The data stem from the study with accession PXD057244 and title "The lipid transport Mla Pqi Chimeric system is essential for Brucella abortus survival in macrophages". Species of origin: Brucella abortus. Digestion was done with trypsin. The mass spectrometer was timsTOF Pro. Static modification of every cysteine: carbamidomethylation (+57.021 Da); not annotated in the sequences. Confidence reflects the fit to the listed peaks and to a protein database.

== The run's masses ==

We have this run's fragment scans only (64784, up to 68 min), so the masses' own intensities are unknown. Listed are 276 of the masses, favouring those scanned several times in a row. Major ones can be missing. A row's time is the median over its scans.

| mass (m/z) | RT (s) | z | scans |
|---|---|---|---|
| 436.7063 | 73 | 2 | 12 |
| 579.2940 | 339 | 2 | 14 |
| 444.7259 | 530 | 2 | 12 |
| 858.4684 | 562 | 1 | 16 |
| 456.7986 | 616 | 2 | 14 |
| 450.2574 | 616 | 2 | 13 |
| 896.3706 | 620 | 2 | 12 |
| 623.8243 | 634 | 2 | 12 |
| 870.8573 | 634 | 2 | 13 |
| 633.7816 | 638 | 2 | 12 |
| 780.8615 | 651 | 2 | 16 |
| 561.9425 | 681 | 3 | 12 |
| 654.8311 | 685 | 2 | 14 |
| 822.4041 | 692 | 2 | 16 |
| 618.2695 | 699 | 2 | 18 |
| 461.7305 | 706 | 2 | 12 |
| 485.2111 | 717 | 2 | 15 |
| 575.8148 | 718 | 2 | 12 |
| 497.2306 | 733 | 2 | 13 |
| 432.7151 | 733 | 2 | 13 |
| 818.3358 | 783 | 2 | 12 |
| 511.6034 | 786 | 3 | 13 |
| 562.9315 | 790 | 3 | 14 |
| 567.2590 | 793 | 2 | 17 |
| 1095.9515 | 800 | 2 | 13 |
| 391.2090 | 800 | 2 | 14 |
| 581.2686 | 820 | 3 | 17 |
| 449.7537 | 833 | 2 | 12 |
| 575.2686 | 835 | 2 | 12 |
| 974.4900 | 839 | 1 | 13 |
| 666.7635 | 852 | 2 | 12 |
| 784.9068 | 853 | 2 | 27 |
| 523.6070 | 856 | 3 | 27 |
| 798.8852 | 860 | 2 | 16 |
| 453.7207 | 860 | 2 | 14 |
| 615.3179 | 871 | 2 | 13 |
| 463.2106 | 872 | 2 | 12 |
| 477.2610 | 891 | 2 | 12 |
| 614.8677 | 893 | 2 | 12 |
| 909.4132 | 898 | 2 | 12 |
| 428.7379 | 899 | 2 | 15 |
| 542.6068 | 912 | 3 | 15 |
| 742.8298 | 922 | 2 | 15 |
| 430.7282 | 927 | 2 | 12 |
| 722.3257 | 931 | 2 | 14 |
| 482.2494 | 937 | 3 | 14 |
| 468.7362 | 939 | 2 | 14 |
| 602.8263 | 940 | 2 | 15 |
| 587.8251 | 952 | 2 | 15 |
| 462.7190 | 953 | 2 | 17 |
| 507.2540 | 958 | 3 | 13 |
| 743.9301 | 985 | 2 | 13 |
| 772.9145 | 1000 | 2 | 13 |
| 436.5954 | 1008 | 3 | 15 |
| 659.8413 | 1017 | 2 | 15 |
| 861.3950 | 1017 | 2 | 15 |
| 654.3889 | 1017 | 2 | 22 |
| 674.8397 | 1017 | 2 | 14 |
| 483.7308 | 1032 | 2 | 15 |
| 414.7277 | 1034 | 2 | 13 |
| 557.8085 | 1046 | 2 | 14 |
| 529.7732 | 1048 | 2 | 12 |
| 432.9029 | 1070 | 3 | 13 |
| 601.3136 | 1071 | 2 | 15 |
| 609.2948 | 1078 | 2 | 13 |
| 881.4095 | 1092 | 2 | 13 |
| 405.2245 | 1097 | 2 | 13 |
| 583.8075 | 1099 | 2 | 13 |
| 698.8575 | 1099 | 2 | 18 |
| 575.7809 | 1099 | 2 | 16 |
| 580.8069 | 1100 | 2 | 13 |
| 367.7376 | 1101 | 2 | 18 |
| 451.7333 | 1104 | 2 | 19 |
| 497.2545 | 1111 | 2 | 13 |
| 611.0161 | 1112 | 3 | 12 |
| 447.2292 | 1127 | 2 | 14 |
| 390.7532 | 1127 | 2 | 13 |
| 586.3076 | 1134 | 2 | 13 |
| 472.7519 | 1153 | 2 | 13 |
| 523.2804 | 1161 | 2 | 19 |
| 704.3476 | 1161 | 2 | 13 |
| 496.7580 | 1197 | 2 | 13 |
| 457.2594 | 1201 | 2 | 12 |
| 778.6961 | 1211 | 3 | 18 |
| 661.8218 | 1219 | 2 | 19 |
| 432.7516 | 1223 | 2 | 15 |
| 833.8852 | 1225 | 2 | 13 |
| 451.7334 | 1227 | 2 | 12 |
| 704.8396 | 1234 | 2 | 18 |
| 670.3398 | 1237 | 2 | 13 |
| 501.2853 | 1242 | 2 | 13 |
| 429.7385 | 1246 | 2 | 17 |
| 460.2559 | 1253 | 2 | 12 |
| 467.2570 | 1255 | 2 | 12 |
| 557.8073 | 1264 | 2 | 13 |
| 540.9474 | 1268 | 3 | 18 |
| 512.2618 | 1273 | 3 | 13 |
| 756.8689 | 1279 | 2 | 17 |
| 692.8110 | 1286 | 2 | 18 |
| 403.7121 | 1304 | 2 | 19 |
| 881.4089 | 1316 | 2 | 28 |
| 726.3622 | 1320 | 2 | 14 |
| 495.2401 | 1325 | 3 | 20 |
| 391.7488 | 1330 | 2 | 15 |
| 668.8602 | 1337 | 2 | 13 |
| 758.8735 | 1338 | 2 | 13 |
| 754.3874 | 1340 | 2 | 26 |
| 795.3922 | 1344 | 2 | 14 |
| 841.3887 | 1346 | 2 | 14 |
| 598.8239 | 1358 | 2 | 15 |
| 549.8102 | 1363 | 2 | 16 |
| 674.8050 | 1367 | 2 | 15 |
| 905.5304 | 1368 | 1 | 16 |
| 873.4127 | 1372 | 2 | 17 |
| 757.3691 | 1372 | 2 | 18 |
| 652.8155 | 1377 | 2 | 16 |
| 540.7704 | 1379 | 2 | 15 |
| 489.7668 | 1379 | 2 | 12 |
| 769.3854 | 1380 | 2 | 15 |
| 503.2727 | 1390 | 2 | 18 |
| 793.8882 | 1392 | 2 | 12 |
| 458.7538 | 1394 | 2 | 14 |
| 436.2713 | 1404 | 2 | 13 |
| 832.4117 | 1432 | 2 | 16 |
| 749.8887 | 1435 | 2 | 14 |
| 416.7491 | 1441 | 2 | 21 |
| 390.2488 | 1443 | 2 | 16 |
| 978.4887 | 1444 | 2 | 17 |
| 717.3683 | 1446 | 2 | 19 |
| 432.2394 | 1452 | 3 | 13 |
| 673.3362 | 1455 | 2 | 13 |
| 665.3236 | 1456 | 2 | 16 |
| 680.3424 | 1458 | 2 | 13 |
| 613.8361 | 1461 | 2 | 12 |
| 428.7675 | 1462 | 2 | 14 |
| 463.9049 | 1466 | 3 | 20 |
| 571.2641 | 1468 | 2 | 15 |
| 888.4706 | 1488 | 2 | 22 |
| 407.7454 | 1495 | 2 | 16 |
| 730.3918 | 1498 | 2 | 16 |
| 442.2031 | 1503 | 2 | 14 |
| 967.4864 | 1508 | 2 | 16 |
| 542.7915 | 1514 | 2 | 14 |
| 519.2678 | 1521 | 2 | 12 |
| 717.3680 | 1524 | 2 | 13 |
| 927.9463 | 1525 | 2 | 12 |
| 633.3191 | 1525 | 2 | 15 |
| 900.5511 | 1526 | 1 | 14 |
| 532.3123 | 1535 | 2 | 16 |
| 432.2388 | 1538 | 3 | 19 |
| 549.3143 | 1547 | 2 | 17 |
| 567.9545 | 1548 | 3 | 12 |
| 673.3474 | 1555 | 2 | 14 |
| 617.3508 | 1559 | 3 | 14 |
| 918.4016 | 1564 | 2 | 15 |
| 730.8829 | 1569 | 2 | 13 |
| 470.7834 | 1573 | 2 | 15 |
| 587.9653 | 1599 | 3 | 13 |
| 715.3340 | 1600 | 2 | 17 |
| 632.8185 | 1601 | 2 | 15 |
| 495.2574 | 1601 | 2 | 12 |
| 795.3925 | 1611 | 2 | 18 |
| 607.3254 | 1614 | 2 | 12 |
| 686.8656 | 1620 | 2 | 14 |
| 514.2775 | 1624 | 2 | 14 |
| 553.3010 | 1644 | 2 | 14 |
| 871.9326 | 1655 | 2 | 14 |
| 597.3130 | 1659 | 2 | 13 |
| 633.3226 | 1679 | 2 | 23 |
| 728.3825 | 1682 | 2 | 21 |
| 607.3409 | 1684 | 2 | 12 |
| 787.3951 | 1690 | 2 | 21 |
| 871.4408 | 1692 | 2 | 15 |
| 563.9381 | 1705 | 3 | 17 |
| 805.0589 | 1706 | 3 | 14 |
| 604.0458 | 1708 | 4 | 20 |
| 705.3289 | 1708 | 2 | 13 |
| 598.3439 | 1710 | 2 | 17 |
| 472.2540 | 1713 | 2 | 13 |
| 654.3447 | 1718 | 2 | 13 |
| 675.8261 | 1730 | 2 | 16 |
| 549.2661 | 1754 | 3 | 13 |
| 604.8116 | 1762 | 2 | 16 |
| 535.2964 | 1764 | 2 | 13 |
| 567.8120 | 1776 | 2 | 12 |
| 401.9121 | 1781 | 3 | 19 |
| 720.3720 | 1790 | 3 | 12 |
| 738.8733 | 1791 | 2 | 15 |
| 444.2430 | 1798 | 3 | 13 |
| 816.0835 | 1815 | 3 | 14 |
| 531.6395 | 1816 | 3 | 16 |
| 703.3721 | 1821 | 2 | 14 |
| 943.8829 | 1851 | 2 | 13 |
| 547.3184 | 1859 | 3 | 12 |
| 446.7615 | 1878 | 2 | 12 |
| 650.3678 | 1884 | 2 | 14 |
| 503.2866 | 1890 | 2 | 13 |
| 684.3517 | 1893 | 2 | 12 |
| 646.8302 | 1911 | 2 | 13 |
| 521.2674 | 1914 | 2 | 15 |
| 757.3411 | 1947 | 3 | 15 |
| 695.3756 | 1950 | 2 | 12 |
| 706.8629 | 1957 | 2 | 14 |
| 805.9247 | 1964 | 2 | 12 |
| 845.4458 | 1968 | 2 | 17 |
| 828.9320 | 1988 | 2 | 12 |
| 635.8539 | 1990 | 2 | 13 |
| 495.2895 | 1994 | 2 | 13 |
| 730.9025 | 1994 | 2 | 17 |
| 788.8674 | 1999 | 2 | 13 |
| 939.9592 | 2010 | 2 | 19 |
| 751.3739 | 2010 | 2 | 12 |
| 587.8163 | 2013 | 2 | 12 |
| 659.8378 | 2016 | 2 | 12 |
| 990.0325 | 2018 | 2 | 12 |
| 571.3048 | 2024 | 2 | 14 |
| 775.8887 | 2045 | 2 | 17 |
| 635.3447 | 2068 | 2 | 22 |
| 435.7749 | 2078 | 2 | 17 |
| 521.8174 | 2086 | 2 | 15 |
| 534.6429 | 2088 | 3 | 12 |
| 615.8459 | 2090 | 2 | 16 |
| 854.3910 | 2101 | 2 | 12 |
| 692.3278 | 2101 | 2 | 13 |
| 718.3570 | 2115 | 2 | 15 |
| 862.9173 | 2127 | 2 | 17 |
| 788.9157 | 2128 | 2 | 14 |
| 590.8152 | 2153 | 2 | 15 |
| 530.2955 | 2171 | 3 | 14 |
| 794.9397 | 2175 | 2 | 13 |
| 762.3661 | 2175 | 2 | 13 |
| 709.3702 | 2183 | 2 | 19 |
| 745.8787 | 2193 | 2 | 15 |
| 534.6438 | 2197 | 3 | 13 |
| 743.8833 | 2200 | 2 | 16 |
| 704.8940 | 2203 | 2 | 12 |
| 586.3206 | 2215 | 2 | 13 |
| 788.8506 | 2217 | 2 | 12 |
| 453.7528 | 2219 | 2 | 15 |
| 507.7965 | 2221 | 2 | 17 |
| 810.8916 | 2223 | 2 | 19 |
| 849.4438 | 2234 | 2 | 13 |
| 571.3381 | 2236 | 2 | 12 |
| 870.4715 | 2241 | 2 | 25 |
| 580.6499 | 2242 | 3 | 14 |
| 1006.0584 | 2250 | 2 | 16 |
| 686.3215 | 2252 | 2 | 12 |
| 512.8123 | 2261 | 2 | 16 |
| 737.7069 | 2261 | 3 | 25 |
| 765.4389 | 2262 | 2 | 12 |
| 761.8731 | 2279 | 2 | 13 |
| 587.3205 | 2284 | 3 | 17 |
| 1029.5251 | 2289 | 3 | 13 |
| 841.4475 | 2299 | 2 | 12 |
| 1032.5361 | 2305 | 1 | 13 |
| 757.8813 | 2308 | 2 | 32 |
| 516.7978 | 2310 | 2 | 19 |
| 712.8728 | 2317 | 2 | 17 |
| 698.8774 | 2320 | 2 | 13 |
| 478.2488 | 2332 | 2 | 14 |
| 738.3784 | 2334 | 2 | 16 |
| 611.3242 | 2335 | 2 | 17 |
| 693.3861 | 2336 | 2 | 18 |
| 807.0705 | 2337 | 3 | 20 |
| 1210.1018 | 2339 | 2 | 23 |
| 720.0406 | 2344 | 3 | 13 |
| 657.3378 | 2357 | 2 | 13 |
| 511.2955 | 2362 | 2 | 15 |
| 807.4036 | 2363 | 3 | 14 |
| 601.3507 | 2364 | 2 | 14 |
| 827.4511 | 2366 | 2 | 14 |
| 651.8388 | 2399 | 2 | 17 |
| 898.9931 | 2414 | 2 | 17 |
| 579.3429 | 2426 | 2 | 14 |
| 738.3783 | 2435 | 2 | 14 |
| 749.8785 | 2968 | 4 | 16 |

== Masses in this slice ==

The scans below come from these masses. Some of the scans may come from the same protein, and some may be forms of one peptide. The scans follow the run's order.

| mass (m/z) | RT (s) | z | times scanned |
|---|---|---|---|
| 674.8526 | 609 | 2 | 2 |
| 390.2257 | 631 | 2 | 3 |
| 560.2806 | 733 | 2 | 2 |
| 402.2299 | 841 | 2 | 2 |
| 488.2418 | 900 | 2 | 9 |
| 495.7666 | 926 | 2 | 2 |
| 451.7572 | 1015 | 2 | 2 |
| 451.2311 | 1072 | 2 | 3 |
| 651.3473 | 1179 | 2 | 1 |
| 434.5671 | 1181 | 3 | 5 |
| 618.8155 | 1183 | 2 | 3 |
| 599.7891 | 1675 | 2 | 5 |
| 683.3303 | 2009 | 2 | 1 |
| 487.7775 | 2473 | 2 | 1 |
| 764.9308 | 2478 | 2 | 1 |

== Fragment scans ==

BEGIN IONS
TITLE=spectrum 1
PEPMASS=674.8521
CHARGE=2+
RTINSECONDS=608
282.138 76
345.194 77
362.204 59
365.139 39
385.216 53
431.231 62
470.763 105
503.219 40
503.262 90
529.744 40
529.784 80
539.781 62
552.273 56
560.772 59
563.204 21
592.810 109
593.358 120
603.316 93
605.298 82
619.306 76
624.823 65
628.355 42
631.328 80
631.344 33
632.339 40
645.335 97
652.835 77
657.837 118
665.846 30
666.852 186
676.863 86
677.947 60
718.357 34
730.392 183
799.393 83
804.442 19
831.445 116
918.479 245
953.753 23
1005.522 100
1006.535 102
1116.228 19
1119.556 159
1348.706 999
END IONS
Marked peaks: y5 631.328, y6 730.392, y7 831.445, y8 918.479, y9 1005.522, y9^2 503.262, y10 1119.556, b4 431.231, b6 619.306, b10^2 552.273, precursor-H2O^2 665.846, precursor 1348.706
First choice: TKNSSTVFTHAR
Confidence in the match: very strong, 99%
Could also be: none close
Source protein: Imidazolonepropionase (hutI, Q579E7)

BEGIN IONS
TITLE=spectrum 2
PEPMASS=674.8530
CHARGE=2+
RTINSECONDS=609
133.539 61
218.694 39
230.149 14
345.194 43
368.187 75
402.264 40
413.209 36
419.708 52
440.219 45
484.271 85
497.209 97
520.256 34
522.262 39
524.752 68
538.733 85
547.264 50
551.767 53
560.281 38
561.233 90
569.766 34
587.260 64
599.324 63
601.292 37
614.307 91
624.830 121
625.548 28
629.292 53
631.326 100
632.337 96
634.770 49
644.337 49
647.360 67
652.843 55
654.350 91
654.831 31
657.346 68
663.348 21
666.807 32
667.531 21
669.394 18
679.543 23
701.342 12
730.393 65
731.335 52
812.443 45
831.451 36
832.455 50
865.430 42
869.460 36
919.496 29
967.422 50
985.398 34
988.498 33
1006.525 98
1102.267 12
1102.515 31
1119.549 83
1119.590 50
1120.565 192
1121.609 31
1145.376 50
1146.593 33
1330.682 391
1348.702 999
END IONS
The same precursor as scan 1 and at about the same time. Shared peaks include scan 1's y5, y6, y7 and y10.
Marked peaks: y4 484.271, y5 631.326, y6 730.393, y7 831.451, y10 1119.549, y10^2 560.281, b2 230.149, b8 865.430, y5-NH3 614.307, y9-NH3 988.498, y10-NH3 1102.515, y10-NH3^2 551.767, b4-H2O 413.209, b6-H2O 601.292, b7-NH3 701.342
First choice: TKNSSTVFTHAR
Confidence in the match: strong, 90%
Could also be: none close
Source protein: Imidazolonepropionase (hutI, Q579E7)

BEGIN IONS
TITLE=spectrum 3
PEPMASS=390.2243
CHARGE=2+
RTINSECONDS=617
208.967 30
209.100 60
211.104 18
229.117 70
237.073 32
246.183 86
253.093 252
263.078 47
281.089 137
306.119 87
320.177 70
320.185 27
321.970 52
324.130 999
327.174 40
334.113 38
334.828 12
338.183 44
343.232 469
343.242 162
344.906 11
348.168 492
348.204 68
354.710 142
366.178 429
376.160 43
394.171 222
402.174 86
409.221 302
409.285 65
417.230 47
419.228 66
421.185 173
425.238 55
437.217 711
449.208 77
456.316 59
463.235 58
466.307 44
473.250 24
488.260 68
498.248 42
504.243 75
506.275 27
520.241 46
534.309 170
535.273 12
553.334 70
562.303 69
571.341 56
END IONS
Marked peaks: y2 246.183, y3 343.232, y4 456.316, y5 571.341, y6^2 354.710, b2 209.100, b3 324.130, b4 437.217, y5-H2O 553.334, b3-H2O 306.119, a4 409.221, int DI 229.117, int HD 253.093, int HDI 366.178, int DIPV 425.238
First choice: AHDIPVK
Confidence in the match: very strong, 99%
Could also be: none close
Source protein: Imidazolonepropionase (hutI, Q579E7)

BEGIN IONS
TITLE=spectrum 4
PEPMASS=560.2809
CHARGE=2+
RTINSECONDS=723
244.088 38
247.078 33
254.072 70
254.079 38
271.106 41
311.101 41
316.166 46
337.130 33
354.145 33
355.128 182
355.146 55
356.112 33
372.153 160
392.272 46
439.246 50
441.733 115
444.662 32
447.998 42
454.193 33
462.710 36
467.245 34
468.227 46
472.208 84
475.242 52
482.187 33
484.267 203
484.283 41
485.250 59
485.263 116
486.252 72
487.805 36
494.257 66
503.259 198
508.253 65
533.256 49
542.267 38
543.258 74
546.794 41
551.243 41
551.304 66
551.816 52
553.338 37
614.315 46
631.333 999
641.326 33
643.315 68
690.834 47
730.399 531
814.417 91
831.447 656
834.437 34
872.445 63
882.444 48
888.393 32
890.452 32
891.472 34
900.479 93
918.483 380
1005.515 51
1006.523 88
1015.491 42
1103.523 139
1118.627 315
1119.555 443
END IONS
Compared with scan 1, the neutral mass is about 229.14 Da lighter. Shared peaks include scan 1's y5, y6, y7, y8, y9 and y9^2.
Marked peaks: y4 484.267, y5 631.333, y5^2 316.166, y6 730.399, y7 831.447, y8 918.483, y9 1005.515, y9^2 503.259, y7-NH3 814.417, y8-H2O 900.479, y9-H2O^2 494.257, b3-H2O 271.106, b4-H2O 372.153, b5-NH3 472.208, precursor 1119.555, int VFTH 485.250
First choice: NSSTVFTHAR
Confidence in the match: very strong, 99%
Could also be: none close
Source protein: Imidazolonepropionase (hutI, Q579E7)

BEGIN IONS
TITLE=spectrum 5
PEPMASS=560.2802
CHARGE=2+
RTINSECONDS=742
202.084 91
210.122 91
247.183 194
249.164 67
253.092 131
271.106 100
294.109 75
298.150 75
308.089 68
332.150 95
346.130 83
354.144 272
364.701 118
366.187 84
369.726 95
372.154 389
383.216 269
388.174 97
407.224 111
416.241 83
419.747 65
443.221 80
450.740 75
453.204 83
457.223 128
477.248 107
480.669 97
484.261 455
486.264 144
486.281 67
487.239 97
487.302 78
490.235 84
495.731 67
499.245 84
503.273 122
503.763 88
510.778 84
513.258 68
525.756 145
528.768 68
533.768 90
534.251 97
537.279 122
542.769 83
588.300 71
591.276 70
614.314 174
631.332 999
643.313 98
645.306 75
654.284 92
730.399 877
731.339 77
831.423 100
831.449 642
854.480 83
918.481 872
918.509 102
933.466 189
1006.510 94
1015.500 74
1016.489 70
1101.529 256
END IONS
Same precursor as scan 4 and at about the same time. The peaks in common include that scan's y4, y5, y6, y7 and y8.
Marked peaks: y3 383.216, y4 484.261, y5 631.332, y6 730.399, y7 831.449, y8 918.481, b2 202.084, y3-NH3 366.187, y7-H2O^2 407.224, y8-H2O^2 450.740, b3-H2O 271.106, b4-H2O 372.154, int FTHA 457.223
First choice: NSSTVFTHAR
Confidence in the match: very strong, 99%
Could also be: none close
Source protein: Imidazolonepropionase (hutI, Q579E7)

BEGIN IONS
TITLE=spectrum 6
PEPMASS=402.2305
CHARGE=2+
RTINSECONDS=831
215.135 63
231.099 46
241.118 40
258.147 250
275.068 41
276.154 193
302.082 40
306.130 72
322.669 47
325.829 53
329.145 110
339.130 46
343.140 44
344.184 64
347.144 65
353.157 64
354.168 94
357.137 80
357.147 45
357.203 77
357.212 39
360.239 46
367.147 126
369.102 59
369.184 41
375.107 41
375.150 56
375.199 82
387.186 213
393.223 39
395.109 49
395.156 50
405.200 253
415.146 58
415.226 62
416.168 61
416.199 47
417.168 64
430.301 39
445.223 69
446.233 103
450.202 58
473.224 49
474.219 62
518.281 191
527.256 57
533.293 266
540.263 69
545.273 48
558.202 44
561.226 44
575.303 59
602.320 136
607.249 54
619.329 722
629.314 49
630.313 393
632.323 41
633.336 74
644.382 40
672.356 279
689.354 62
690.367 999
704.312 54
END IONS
Marked peaks: y2 276.154, y3 405.200, y4 518.281, y5 619.329, y6 690.367, y2-H2O 258.147, y3-H2O 387.186, y6-H2O 672.356, precursor-H2O^2 393.223, int TLEE 473.224
First choice: IATLEEK
Confidence in the match: very strong, 99%
Could also be: none close
Source protein: Imidazolonepropionase (hutI, Q579E7)

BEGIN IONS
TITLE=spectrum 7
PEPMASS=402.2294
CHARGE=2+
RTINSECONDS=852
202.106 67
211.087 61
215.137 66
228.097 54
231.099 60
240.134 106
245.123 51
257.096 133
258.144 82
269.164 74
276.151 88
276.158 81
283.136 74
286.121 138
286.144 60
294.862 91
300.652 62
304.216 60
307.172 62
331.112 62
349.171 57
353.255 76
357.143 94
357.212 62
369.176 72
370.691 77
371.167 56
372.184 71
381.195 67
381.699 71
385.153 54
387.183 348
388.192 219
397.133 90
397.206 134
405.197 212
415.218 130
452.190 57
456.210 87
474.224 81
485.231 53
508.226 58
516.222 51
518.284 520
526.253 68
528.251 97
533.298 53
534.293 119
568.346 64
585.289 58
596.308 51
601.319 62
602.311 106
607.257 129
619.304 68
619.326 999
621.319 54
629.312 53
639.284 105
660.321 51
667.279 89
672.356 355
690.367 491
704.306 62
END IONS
Same precursor as scan 6 and at about the same time. The peaks in common include scan 6's y2, y3, y4, y5 and y6.
Marked peaks: y2 276.158, y3 405.197, y4 518.284, y5 619.326, y6 690.367, y2-H2O 258.144, y3-H2O 387.183, y5-H2O 601.319, y5-NH3 602.311, y6-H2O 672.356, int TL 215.137, int ATLE 415.218
First choice: IATLEEK
Confidence in the match: very strong, 99%
Could also be: none close
Source protein: Imidazolonepropionase (hutI, Q579E7)

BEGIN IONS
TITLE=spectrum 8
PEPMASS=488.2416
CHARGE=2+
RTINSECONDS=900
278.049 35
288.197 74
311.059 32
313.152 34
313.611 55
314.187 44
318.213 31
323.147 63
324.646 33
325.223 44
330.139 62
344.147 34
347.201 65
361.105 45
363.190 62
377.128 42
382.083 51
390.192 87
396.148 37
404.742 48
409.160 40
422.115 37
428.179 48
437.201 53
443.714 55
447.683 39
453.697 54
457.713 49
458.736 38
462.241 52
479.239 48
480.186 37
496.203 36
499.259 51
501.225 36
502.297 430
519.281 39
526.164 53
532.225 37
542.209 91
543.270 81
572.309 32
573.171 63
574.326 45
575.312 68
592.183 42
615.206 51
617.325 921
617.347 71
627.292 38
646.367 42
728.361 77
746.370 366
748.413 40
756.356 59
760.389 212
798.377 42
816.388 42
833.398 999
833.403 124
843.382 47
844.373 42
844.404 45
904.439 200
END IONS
Marked peaks: y4 502.297, y5 617.325, y6 746.370, y7 833.398, y8 904.439, y6-H2O 728.361, y8-H2O^2 443.714, precursor-H2O^2 479.239, int DDL 344.147
First choice: AASEDDLVR
Confidence in the match: very strong, 99%
Could also be: none close
Source protein: Imidazolonepropionase (hutI, Q579E7)

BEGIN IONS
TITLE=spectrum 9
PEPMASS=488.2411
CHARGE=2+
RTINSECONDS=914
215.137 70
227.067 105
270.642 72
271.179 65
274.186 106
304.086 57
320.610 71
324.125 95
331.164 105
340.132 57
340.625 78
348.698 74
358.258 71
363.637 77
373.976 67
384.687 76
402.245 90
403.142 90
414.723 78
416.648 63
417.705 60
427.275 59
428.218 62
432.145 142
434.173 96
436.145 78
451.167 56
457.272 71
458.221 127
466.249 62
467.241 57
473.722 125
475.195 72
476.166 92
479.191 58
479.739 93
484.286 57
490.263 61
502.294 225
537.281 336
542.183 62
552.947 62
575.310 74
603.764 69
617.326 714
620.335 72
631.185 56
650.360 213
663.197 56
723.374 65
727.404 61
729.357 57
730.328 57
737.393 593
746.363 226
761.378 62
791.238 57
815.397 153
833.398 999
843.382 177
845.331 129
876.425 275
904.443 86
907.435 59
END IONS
The same precursor as scan 8 and at about the same time. The peaks in common include that scan's y4, y5, y6, y7 and y8.
Marked peaks: y2 274.186, y4 502.294, y5 617.326, y6 746.363, y7 833.398, y8 904.443, y4-H2O 484.286, y7-H2O 815.397, int ASED 403.142
First choice: AASEDDLVR
Confidence in the match: very strong, 99%
Could also be: none close
Source protein: Imidazolonepropionase (hutI, Q579E7)

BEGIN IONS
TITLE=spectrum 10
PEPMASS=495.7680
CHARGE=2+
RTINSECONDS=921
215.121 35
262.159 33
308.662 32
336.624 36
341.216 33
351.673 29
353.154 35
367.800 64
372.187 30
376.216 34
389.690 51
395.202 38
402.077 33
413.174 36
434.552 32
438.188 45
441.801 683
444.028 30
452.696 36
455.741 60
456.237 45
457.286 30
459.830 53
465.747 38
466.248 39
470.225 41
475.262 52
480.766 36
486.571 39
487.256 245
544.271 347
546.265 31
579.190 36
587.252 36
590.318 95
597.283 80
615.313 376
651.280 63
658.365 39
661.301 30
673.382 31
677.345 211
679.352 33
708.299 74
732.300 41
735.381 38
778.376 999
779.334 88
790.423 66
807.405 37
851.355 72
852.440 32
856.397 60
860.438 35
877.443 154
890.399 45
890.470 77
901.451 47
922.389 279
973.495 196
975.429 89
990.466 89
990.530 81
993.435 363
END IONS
Marked peaks: y4 487.256, y5 544.271, y6 615.313, y7 778.376, y7^2 389.690, y8 877.443, b3 376.216, y3-H2O 372.187, y4-NH3 470.225, precursor 990.530
First choice: IVYAGPENK
Confidence in the match: very strong, 99%
Could also be: none close
Source protein: Imidazolonepropionase (hutI, Q579E7)

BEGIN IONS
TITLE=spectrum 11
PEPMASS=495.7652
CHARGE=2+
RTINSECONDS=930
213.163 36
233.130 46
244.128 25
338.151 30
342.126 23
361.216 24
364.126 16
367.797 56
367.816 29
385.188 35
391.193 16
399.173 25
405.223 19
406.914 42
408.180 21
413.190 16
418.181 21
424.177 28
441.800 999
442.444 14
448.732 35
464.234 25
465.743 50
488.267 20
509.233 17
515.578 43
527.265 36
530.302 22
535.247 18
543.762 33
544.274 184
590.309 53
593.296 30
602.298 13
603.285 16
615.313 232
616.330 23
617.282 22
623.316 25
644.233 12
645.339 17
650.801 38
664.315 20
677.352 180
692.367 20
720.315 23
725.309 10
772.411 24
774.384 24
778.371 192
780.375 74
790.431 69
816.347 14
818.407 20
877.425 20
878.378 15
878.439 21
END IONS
Same precursor as scan 10 and at about the same time. The peaks in common include that scan's y5, y6, y7 and y8.
Marked peaks: y4^2 244.128, y5 544.274, y6 615.313, y7 778.371, y8 877.425, b2 213.163
First choice: IVYAGPENK
Confidence in the match: very strong, 99%
Could also be: none close
Source protein: Imidazolonepropionase (hutI, Q579E7)

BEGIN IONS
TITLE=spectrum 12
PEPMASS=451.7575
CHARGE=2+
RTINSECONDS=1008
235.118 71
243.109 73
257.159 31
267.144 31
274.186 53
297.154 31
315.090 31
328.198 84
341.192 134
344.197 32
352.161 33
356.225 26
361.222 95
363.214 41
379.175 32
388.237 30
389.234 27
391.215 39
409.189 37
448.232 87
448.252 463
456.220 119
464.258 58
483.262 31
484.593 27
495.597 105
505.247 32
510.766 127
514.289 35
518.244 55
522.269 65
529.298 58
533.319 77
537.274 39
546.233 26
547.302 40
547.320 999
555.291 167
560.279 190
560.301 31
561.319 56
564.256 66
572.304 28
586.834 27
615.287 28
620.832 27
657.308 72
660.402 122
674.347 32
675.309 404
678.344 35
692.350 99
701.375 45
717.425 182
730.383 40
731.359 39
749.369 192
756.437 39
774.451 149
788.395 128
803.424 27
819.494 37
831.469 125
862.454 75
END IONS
Marked peaks: y2 274.186, y3 361.222, y4 448.252, y5 547.320, y6 660.402, y7 717.425, y8 774.451, y9 831.469, b4 243.109, y2-NH3 257.159, y3-NH3 344.197, y8-H2O 756.437
First choice: AGGGIVSSVR
Confidence in the match: very strong, 99%
Could also be: none close
Source protein: Imidazolonepropionase (hutI, Q579E7)

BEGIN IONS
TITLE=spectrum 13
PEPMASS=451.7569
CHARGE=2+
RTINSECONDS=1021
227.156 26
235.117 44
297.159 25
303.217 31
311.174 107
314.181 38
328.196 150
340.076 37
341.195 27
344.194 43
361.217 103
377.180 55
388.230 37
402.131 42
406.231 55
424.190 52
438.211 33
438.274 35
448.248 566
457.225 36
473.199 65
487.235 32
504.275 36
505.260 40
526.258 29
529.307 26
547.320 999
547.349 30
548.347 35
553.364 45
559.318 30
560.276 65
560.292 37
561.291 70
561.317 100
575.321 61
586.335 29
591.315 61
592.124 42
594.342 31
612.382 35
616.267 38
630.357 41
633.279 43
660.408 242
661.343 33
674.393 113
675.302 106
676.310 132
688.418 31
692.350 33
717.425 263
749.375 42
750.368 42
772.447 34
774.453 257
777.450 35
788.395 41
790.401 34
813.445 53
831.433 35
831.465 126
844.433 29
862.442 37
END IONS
Same precursor as scan 12 and at about the same time. Recurring here: that scan's y3, y4, y5, y6, y7, y8 and y9.
Marked peaks: y3 361.217, y4 448.248, y5 547.320, y6 660.408, y7 717.425, y8 774.453, y9 831.465, y3-NH3 344.194, y5-H2O 529.307, y9-H2O 813.445
First choice: AGGGIVSSVR
Confidence in the match: very strong, 99%
Could also be: none close
Source protein: Imidazolonepropionase (hutI, Q579E7)

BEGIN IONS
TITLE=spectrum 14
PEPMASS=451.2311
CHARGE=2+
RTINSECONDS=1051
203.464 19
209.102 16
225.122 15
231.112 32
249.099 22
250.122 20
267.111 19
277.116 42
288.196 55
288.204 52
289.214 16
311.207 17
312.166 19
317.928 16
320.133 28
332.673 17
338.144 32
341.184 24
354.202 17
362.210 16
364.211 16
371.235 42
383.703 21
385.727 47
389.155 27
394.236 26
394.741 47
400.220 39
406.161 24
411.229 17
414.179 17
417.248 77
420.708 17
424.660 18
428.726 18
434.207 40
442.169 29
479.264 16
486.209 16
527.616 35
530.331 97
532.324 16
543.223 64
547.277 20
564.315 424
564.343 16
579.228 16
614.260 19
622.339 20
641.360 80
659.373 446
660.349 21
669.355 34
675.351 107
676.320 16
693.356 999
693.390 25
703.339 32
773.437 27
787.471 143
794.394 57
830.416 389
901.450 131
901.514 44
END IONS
Marked peaks: y2 288.204, y3 417.248, y4 564.315, y5 693.356, y6 830.416, b2 209.102, b3 338.144, b5 614.260, y3-NH3 400.220, y4-NH3 547.277, y5-H2O 675.351, y5-NH3 676.320, b3-H2O 320.133, precursor 901.450, int HE-H2O 249.099, int HE 267.111, int EF 277.116, int EFE 406.161, int HEF 414.179, int HEFE 543.223
First choice: AHEFELR
Confidence in the match: very strong, 99%
Could also be: none close
Source protein: Imidazolonepropionase (hutI, Q579E7)

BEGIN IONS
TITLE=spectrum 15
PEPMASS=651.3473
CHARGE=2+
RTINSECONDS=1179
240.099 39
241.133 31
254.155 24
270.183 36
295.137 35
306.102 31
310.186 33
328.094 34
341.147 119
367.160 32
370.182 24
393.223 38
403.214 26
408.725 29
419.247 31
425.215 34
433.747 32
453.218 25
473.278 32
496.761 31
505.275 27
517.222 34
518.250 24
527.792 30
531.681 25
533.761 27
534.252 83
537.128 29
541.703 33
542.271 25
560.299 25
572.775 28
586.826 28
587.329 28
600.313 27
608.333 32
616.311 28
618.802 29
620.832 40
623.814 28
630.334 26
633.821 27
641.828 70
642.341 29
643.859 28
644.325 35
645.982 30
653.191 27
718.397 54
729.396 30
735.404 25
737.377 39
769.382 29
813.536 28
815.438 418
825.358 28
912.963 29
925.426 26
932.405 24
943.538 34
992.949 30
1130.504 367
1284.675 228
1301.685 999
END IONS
Marked peaks: y3 393.223, y6 718.397, y7 815.438, y8 943.538, y10^2 586.826, y9-NH3^2 527.792, b3-H2O 341.147, precursor-H2O^2 642.341, precursor 1301.685, y10^2+i 587.329
First choice: ETQKPPVEAFR
Confidence in the match: very strong, 98%
Could also be: none close
Source protein: Imidazolonepropionase (hutI, Q579E7)

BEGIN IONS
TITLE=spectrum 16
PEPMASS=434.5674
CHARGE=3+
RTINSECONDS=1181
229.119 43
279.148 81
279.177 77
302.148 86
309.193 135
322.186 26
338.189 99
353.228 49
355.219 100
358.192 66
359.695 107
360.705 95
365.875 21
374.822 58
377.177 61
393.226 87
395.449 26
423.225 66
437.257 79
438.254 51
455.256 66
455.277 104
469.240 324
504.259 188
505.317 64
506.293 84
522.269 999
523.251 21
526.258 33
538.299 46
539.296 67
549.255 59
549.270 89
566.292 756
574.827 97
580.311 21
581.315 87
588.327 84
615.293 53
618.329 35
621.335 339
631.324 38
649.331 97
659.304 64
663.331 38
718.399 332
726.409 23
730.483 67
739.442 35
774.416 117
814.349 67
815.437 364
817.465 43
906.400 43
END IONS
Same neutral mass as scan 15, in a different charge state and at about the same time. Shared peaks include that scan's y3, y6 and y7.
Marked peaks: y2 322.186, y3 393.226, y4 522.269, y5 621.335, y6 718.399, y6^2 359.695, y7 815.437, y4-H2O 504.259, b4-H2O 469.240, b5-H2O 566.292, int VE 229.119, int PPVE 423.225
First choice: ETQKPPVEAFR
Confidence in the match: very strong, 99%
Could also be: none close
Source protein: Imidazolonepropionase (hutI, Q579E7)

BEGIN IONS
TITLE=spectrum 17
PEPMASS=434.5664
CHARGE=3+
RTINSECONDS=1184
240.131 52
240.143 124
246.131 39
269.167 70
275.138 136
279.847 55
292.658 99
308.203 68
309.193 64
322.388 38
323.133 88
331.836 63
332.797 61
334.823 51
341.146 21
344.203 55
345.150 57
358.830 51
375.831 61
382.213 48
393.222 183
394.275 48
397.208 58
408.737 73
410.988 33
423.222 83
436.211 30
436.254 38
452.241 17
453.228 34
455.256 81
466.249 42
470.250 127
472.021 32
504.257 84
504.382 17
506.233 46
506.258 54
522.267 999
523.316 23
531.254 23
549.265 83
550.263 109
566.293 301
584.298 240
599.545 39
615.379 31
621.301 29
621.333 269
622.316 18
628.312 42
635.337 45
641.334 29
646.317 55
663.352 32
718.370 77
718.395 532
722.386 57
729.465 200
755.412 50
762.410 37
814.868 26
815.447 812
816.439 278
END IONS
The same neutral mass as scan 15, in a different charge state and at about the same time. Shared peaks include that scan's y3, y6 and y7.
Marked peaks: y3 393.222, y4 522.267, y5 621.333, y6 718.395, y7 815.447, b5 584.298, b5^2 292.658, y4-H2O 504.257, b3-H2O 341.146, b5-H2O 566.293, b6-H2O 663.352, b7-H2O 762.410, int PVEA 397.208, int PPVE 423.222, int PPVEAF 641.334
First choice: ETQKPPVEAFR
Confidence in the match: very strong, 99%
Could also be: none close
Source protein: Imidazolonepropionase (hutI, Q579E7)

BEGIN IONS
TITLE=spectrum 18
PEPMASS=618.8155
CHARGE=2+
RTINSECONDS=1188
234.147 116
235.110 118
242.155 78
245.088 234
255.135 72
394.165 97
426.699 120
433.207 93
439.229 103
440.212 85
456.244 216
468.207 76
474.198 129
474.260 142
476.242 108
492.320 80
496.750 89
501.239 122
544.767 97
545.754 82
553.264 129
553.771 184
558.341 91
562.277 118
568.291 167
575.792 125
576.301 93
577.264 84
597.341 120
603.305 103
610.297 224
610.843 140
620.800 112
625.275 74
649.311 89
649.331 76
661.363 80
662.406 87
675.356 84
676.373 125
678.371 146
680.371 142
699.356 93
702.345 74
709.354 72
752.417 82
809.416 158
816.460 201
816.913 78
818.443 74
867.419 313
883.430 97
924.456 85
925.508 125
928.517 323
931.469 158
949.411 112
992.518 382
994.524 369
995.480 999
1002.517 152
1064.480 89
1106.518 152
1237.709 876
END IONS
Marked peaks: y4 474.260, y5 603.305, y7 867.419, y9 995.480, y10^2 562.277, b2 242.155, y10-NH3 1106.518, y10-H2O^2 553.264, precursor-NH3^2 610.297
First choice: LQGATYEEVAR
Confidence in the match: very strong, 99%
Could also be: none close
Source protein: Imidazolonepropionase (hutI, Q579E7)

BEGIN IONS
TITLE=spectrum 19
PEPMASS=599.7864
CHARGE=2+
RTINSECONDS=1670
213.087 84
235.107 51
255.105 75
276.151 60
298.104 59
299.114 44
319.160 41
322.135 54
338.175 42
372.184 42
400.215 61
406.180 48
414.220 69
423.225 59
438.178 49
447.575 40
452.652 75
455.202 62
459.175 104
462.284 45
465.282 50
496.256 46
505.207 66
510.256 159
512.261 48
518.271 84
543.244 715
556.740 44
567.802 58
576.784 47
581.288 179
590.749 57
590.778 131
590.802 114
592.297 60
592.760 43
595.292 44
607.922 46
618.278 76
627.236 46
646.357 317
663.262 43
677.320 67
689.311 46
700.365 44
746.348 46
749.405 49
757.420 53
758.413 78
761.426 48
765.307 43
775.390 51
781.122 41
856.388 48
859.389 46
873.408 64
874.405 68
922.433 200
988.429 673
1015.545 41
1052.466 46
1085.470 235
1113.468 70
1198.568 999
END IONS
Marked peaks: y2 276.151, y3 423.225, y4 510.256, y5 581.288, y7 873.408, y8 988.429, y9 1085.470, y9^2 543.244, b5 618.278, b6 689.311, b9 1052.466, y7-NH3 856.388, precursor-H2O^2 590.778, precursor 1198.568, int PDEYAS 663.262, y7+i 874.405
First choice: LPDEYASFEK
Confidence in the match: very strong, 99%
Could also be: none close
Source protein: Imidazolonepropionase (hutI, Q579E7)

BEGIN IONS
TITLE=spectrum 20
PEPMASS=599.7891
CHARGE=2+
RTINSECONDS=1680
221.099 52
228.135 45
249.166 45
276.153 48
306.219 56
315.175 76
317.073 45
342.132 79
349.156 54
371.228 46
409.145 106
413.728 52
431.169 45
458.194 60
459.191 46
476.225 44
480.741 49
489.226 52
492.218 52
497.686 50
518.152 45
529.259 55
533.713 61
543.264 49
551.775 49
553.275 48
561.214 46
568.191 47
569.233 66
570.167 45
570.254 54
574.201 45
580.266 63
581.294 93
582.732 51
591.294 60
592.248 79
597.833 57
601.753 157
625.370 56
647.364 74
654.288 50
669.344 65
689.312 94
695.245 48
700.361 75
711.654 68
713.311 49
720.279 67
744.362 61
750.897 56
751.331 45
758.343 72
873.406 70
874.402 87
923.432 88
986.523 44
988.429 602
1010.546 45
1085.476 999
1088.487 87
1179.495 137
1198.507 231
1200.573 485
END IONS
Same precursor as scan 19 and at about the same time. Recurring here: scan 19's b6, y2, y5, y7, y8 and y9.
Marked peaks: y2 276.153, y5 581.294, y6 744.362, y7 873.406, y8 988.429, y9 1085.476, b6 689.312, b8 923.432, b7-H2O 758.343, int PDE 342.132
First choice: LPDEYASFEK
Confidence in the match: very strong, 99%
Could also be: none close
Source protein: Imidazolonepropionase (hutI, Q579E7)

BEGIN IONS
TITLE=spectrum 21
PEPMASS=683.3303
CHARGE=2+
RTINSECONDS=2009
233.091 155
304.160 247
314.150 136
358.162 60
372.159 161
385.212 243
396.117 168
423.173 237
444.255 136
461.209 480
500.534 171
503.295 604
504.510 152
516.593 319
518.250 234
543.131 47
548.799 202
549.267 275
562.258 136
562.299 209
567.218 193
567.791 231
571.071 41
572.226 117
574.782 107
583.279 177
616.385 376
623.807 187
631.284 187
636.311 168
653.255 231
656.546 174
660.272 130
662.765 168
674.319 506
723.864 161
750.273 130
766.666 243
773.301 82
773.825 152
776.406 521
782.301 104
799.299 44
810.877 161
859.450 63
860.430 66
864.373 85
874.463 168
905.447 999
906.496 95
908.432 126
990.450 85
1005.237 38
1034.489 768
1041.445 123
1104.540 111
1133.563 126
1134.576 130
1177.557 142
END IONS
Marked peaks: y5 503.295, y6 616.385, y7 776.406, y8 905.447, y9 1034.489, y10 1133.563, b2 233.091, b4 461.209, b6 750.273, b3-H2O 314.150, precursor-H2O^2 674.319, int VEE 358.162, y10+i 1134.576
First choice: MTVEECIAGVTR
Confidence in the match: very strong, 99%
Could also be: none close
Source protein: Imidazolonepropionase (hutI, Q579E7)

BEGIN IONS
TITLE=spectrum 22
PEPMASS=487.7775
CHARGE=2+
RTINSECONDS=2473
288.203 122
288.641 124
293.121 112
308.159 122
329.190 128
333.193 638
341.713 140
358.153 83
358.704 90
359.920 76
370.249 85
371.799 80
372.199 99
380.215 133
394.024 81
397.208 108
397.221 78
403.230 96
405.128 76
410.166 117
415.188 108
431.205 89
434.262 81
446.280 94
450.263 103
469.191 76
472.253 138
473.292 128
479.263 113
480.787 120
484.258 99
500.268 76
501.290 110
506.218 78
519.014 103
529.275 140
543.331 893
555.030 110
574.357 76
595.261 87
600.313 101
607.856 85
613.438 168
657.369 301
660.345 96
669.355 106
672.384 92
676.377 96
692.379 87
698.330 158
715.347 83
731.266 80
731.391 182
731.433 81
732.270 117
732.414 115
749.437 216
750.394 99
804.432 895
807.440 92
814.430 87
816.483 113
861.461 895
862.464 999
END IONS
Marked peaks: y2 333.193, y3 446.280, y4 543.331, y5 657.369, y5^2 329.190, y6 804.432, y7 861.461, b5 529.275, precursor-NH3^2 479.263, int PLW 397.221, int FNPL 472.253
First choice: IGFNPLWK
Confidence in the match: very strong, 99%
Could also be: none close
Source protein: Imidazolonepropionase (hutI, Q579E7)

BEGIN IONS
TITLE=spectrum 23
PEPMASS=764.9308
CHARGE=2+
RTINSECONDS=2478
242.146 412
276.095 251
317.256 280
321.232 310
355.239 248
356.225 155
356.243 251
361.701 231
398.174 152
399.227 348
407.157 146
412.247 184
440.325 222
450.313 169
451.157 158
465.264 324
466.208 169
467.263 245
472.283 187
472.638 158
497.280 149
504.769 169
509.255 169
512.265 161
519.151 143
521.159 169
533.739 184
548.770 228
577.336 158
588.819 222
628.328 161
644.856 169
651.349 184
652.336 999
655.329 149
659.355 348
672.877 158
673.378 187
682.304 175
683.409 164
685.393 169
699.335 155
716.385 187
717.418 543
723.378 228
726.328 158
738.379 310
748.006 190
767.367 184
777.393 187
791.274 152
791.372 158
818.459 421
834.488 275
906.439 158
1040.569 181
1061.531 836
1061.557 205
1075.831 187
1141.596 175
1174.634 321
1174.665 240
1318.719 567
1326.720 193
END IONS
Marked peaks: y7 717.418, y8 818.459, y10 1061.557, y11 1174.634, y13^2 672.877, b3 242.146, b4 355.239, y13-H2O 1326.720, b5-H2O 450.313, y13^2+i 673.378
First choice: ALGILDQTGTLEIGK
Confidence in the match: strong, 90%
Could also be: none close
Source protein: Imidazolonepropionase (hutI, Q579E7)

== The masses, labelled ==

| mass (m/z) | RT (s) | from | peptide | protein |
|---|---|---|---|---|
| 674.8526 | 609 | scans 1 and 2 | TKNSSTVFTHAR | hutI |
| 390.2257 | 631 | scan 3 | AHDIPVK | hutI |
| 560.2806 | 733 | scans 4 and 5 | NSSTVFTHAR | hutI |
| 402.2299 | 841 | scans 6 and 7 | IATLEEK | hutI |
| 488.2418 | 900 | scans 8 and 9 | AASEDDLVR | hutI |
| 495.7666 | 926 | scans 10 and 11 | IVYAGPENK | hutI |
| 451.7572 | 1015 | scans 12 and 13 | AGGGIVSSVR | hutI |
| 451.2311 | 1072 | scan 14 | AHEFELR | hutI |
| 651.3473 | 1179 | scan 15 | ETQKPPVEAFR | hutI |
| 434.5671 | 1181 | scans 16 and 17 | ETQKPPVEAFR | hutI |
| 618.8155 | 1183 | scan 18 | LQGATYEEVAR | hutI |
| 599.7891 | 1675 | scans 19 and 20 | LPDEYASFEK | hutI |
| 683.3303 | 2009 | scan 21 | MTVEECIAGVTR | hutI |
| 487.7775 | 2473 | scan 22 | IGFNPLWK | hutI |
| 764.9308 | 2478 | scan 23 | ALGILDQTGTLEIGK | hutI |

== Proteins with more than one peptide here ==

- Scans 1, 2, 3, 4, 5, 6, 7, 8, 9, 10, 11, 12, 13, 14, 15, 16, 17, 18, 19, 20, 21, 22 and 23: 14 peptides of Imidazolonepropionase (hutI, Q579E7). These scans cover residues 2-20, 39-57, 83-110, 114-122, 235-241, 297-307, 342-353, 358-372 and 391-398 of its 405 residues.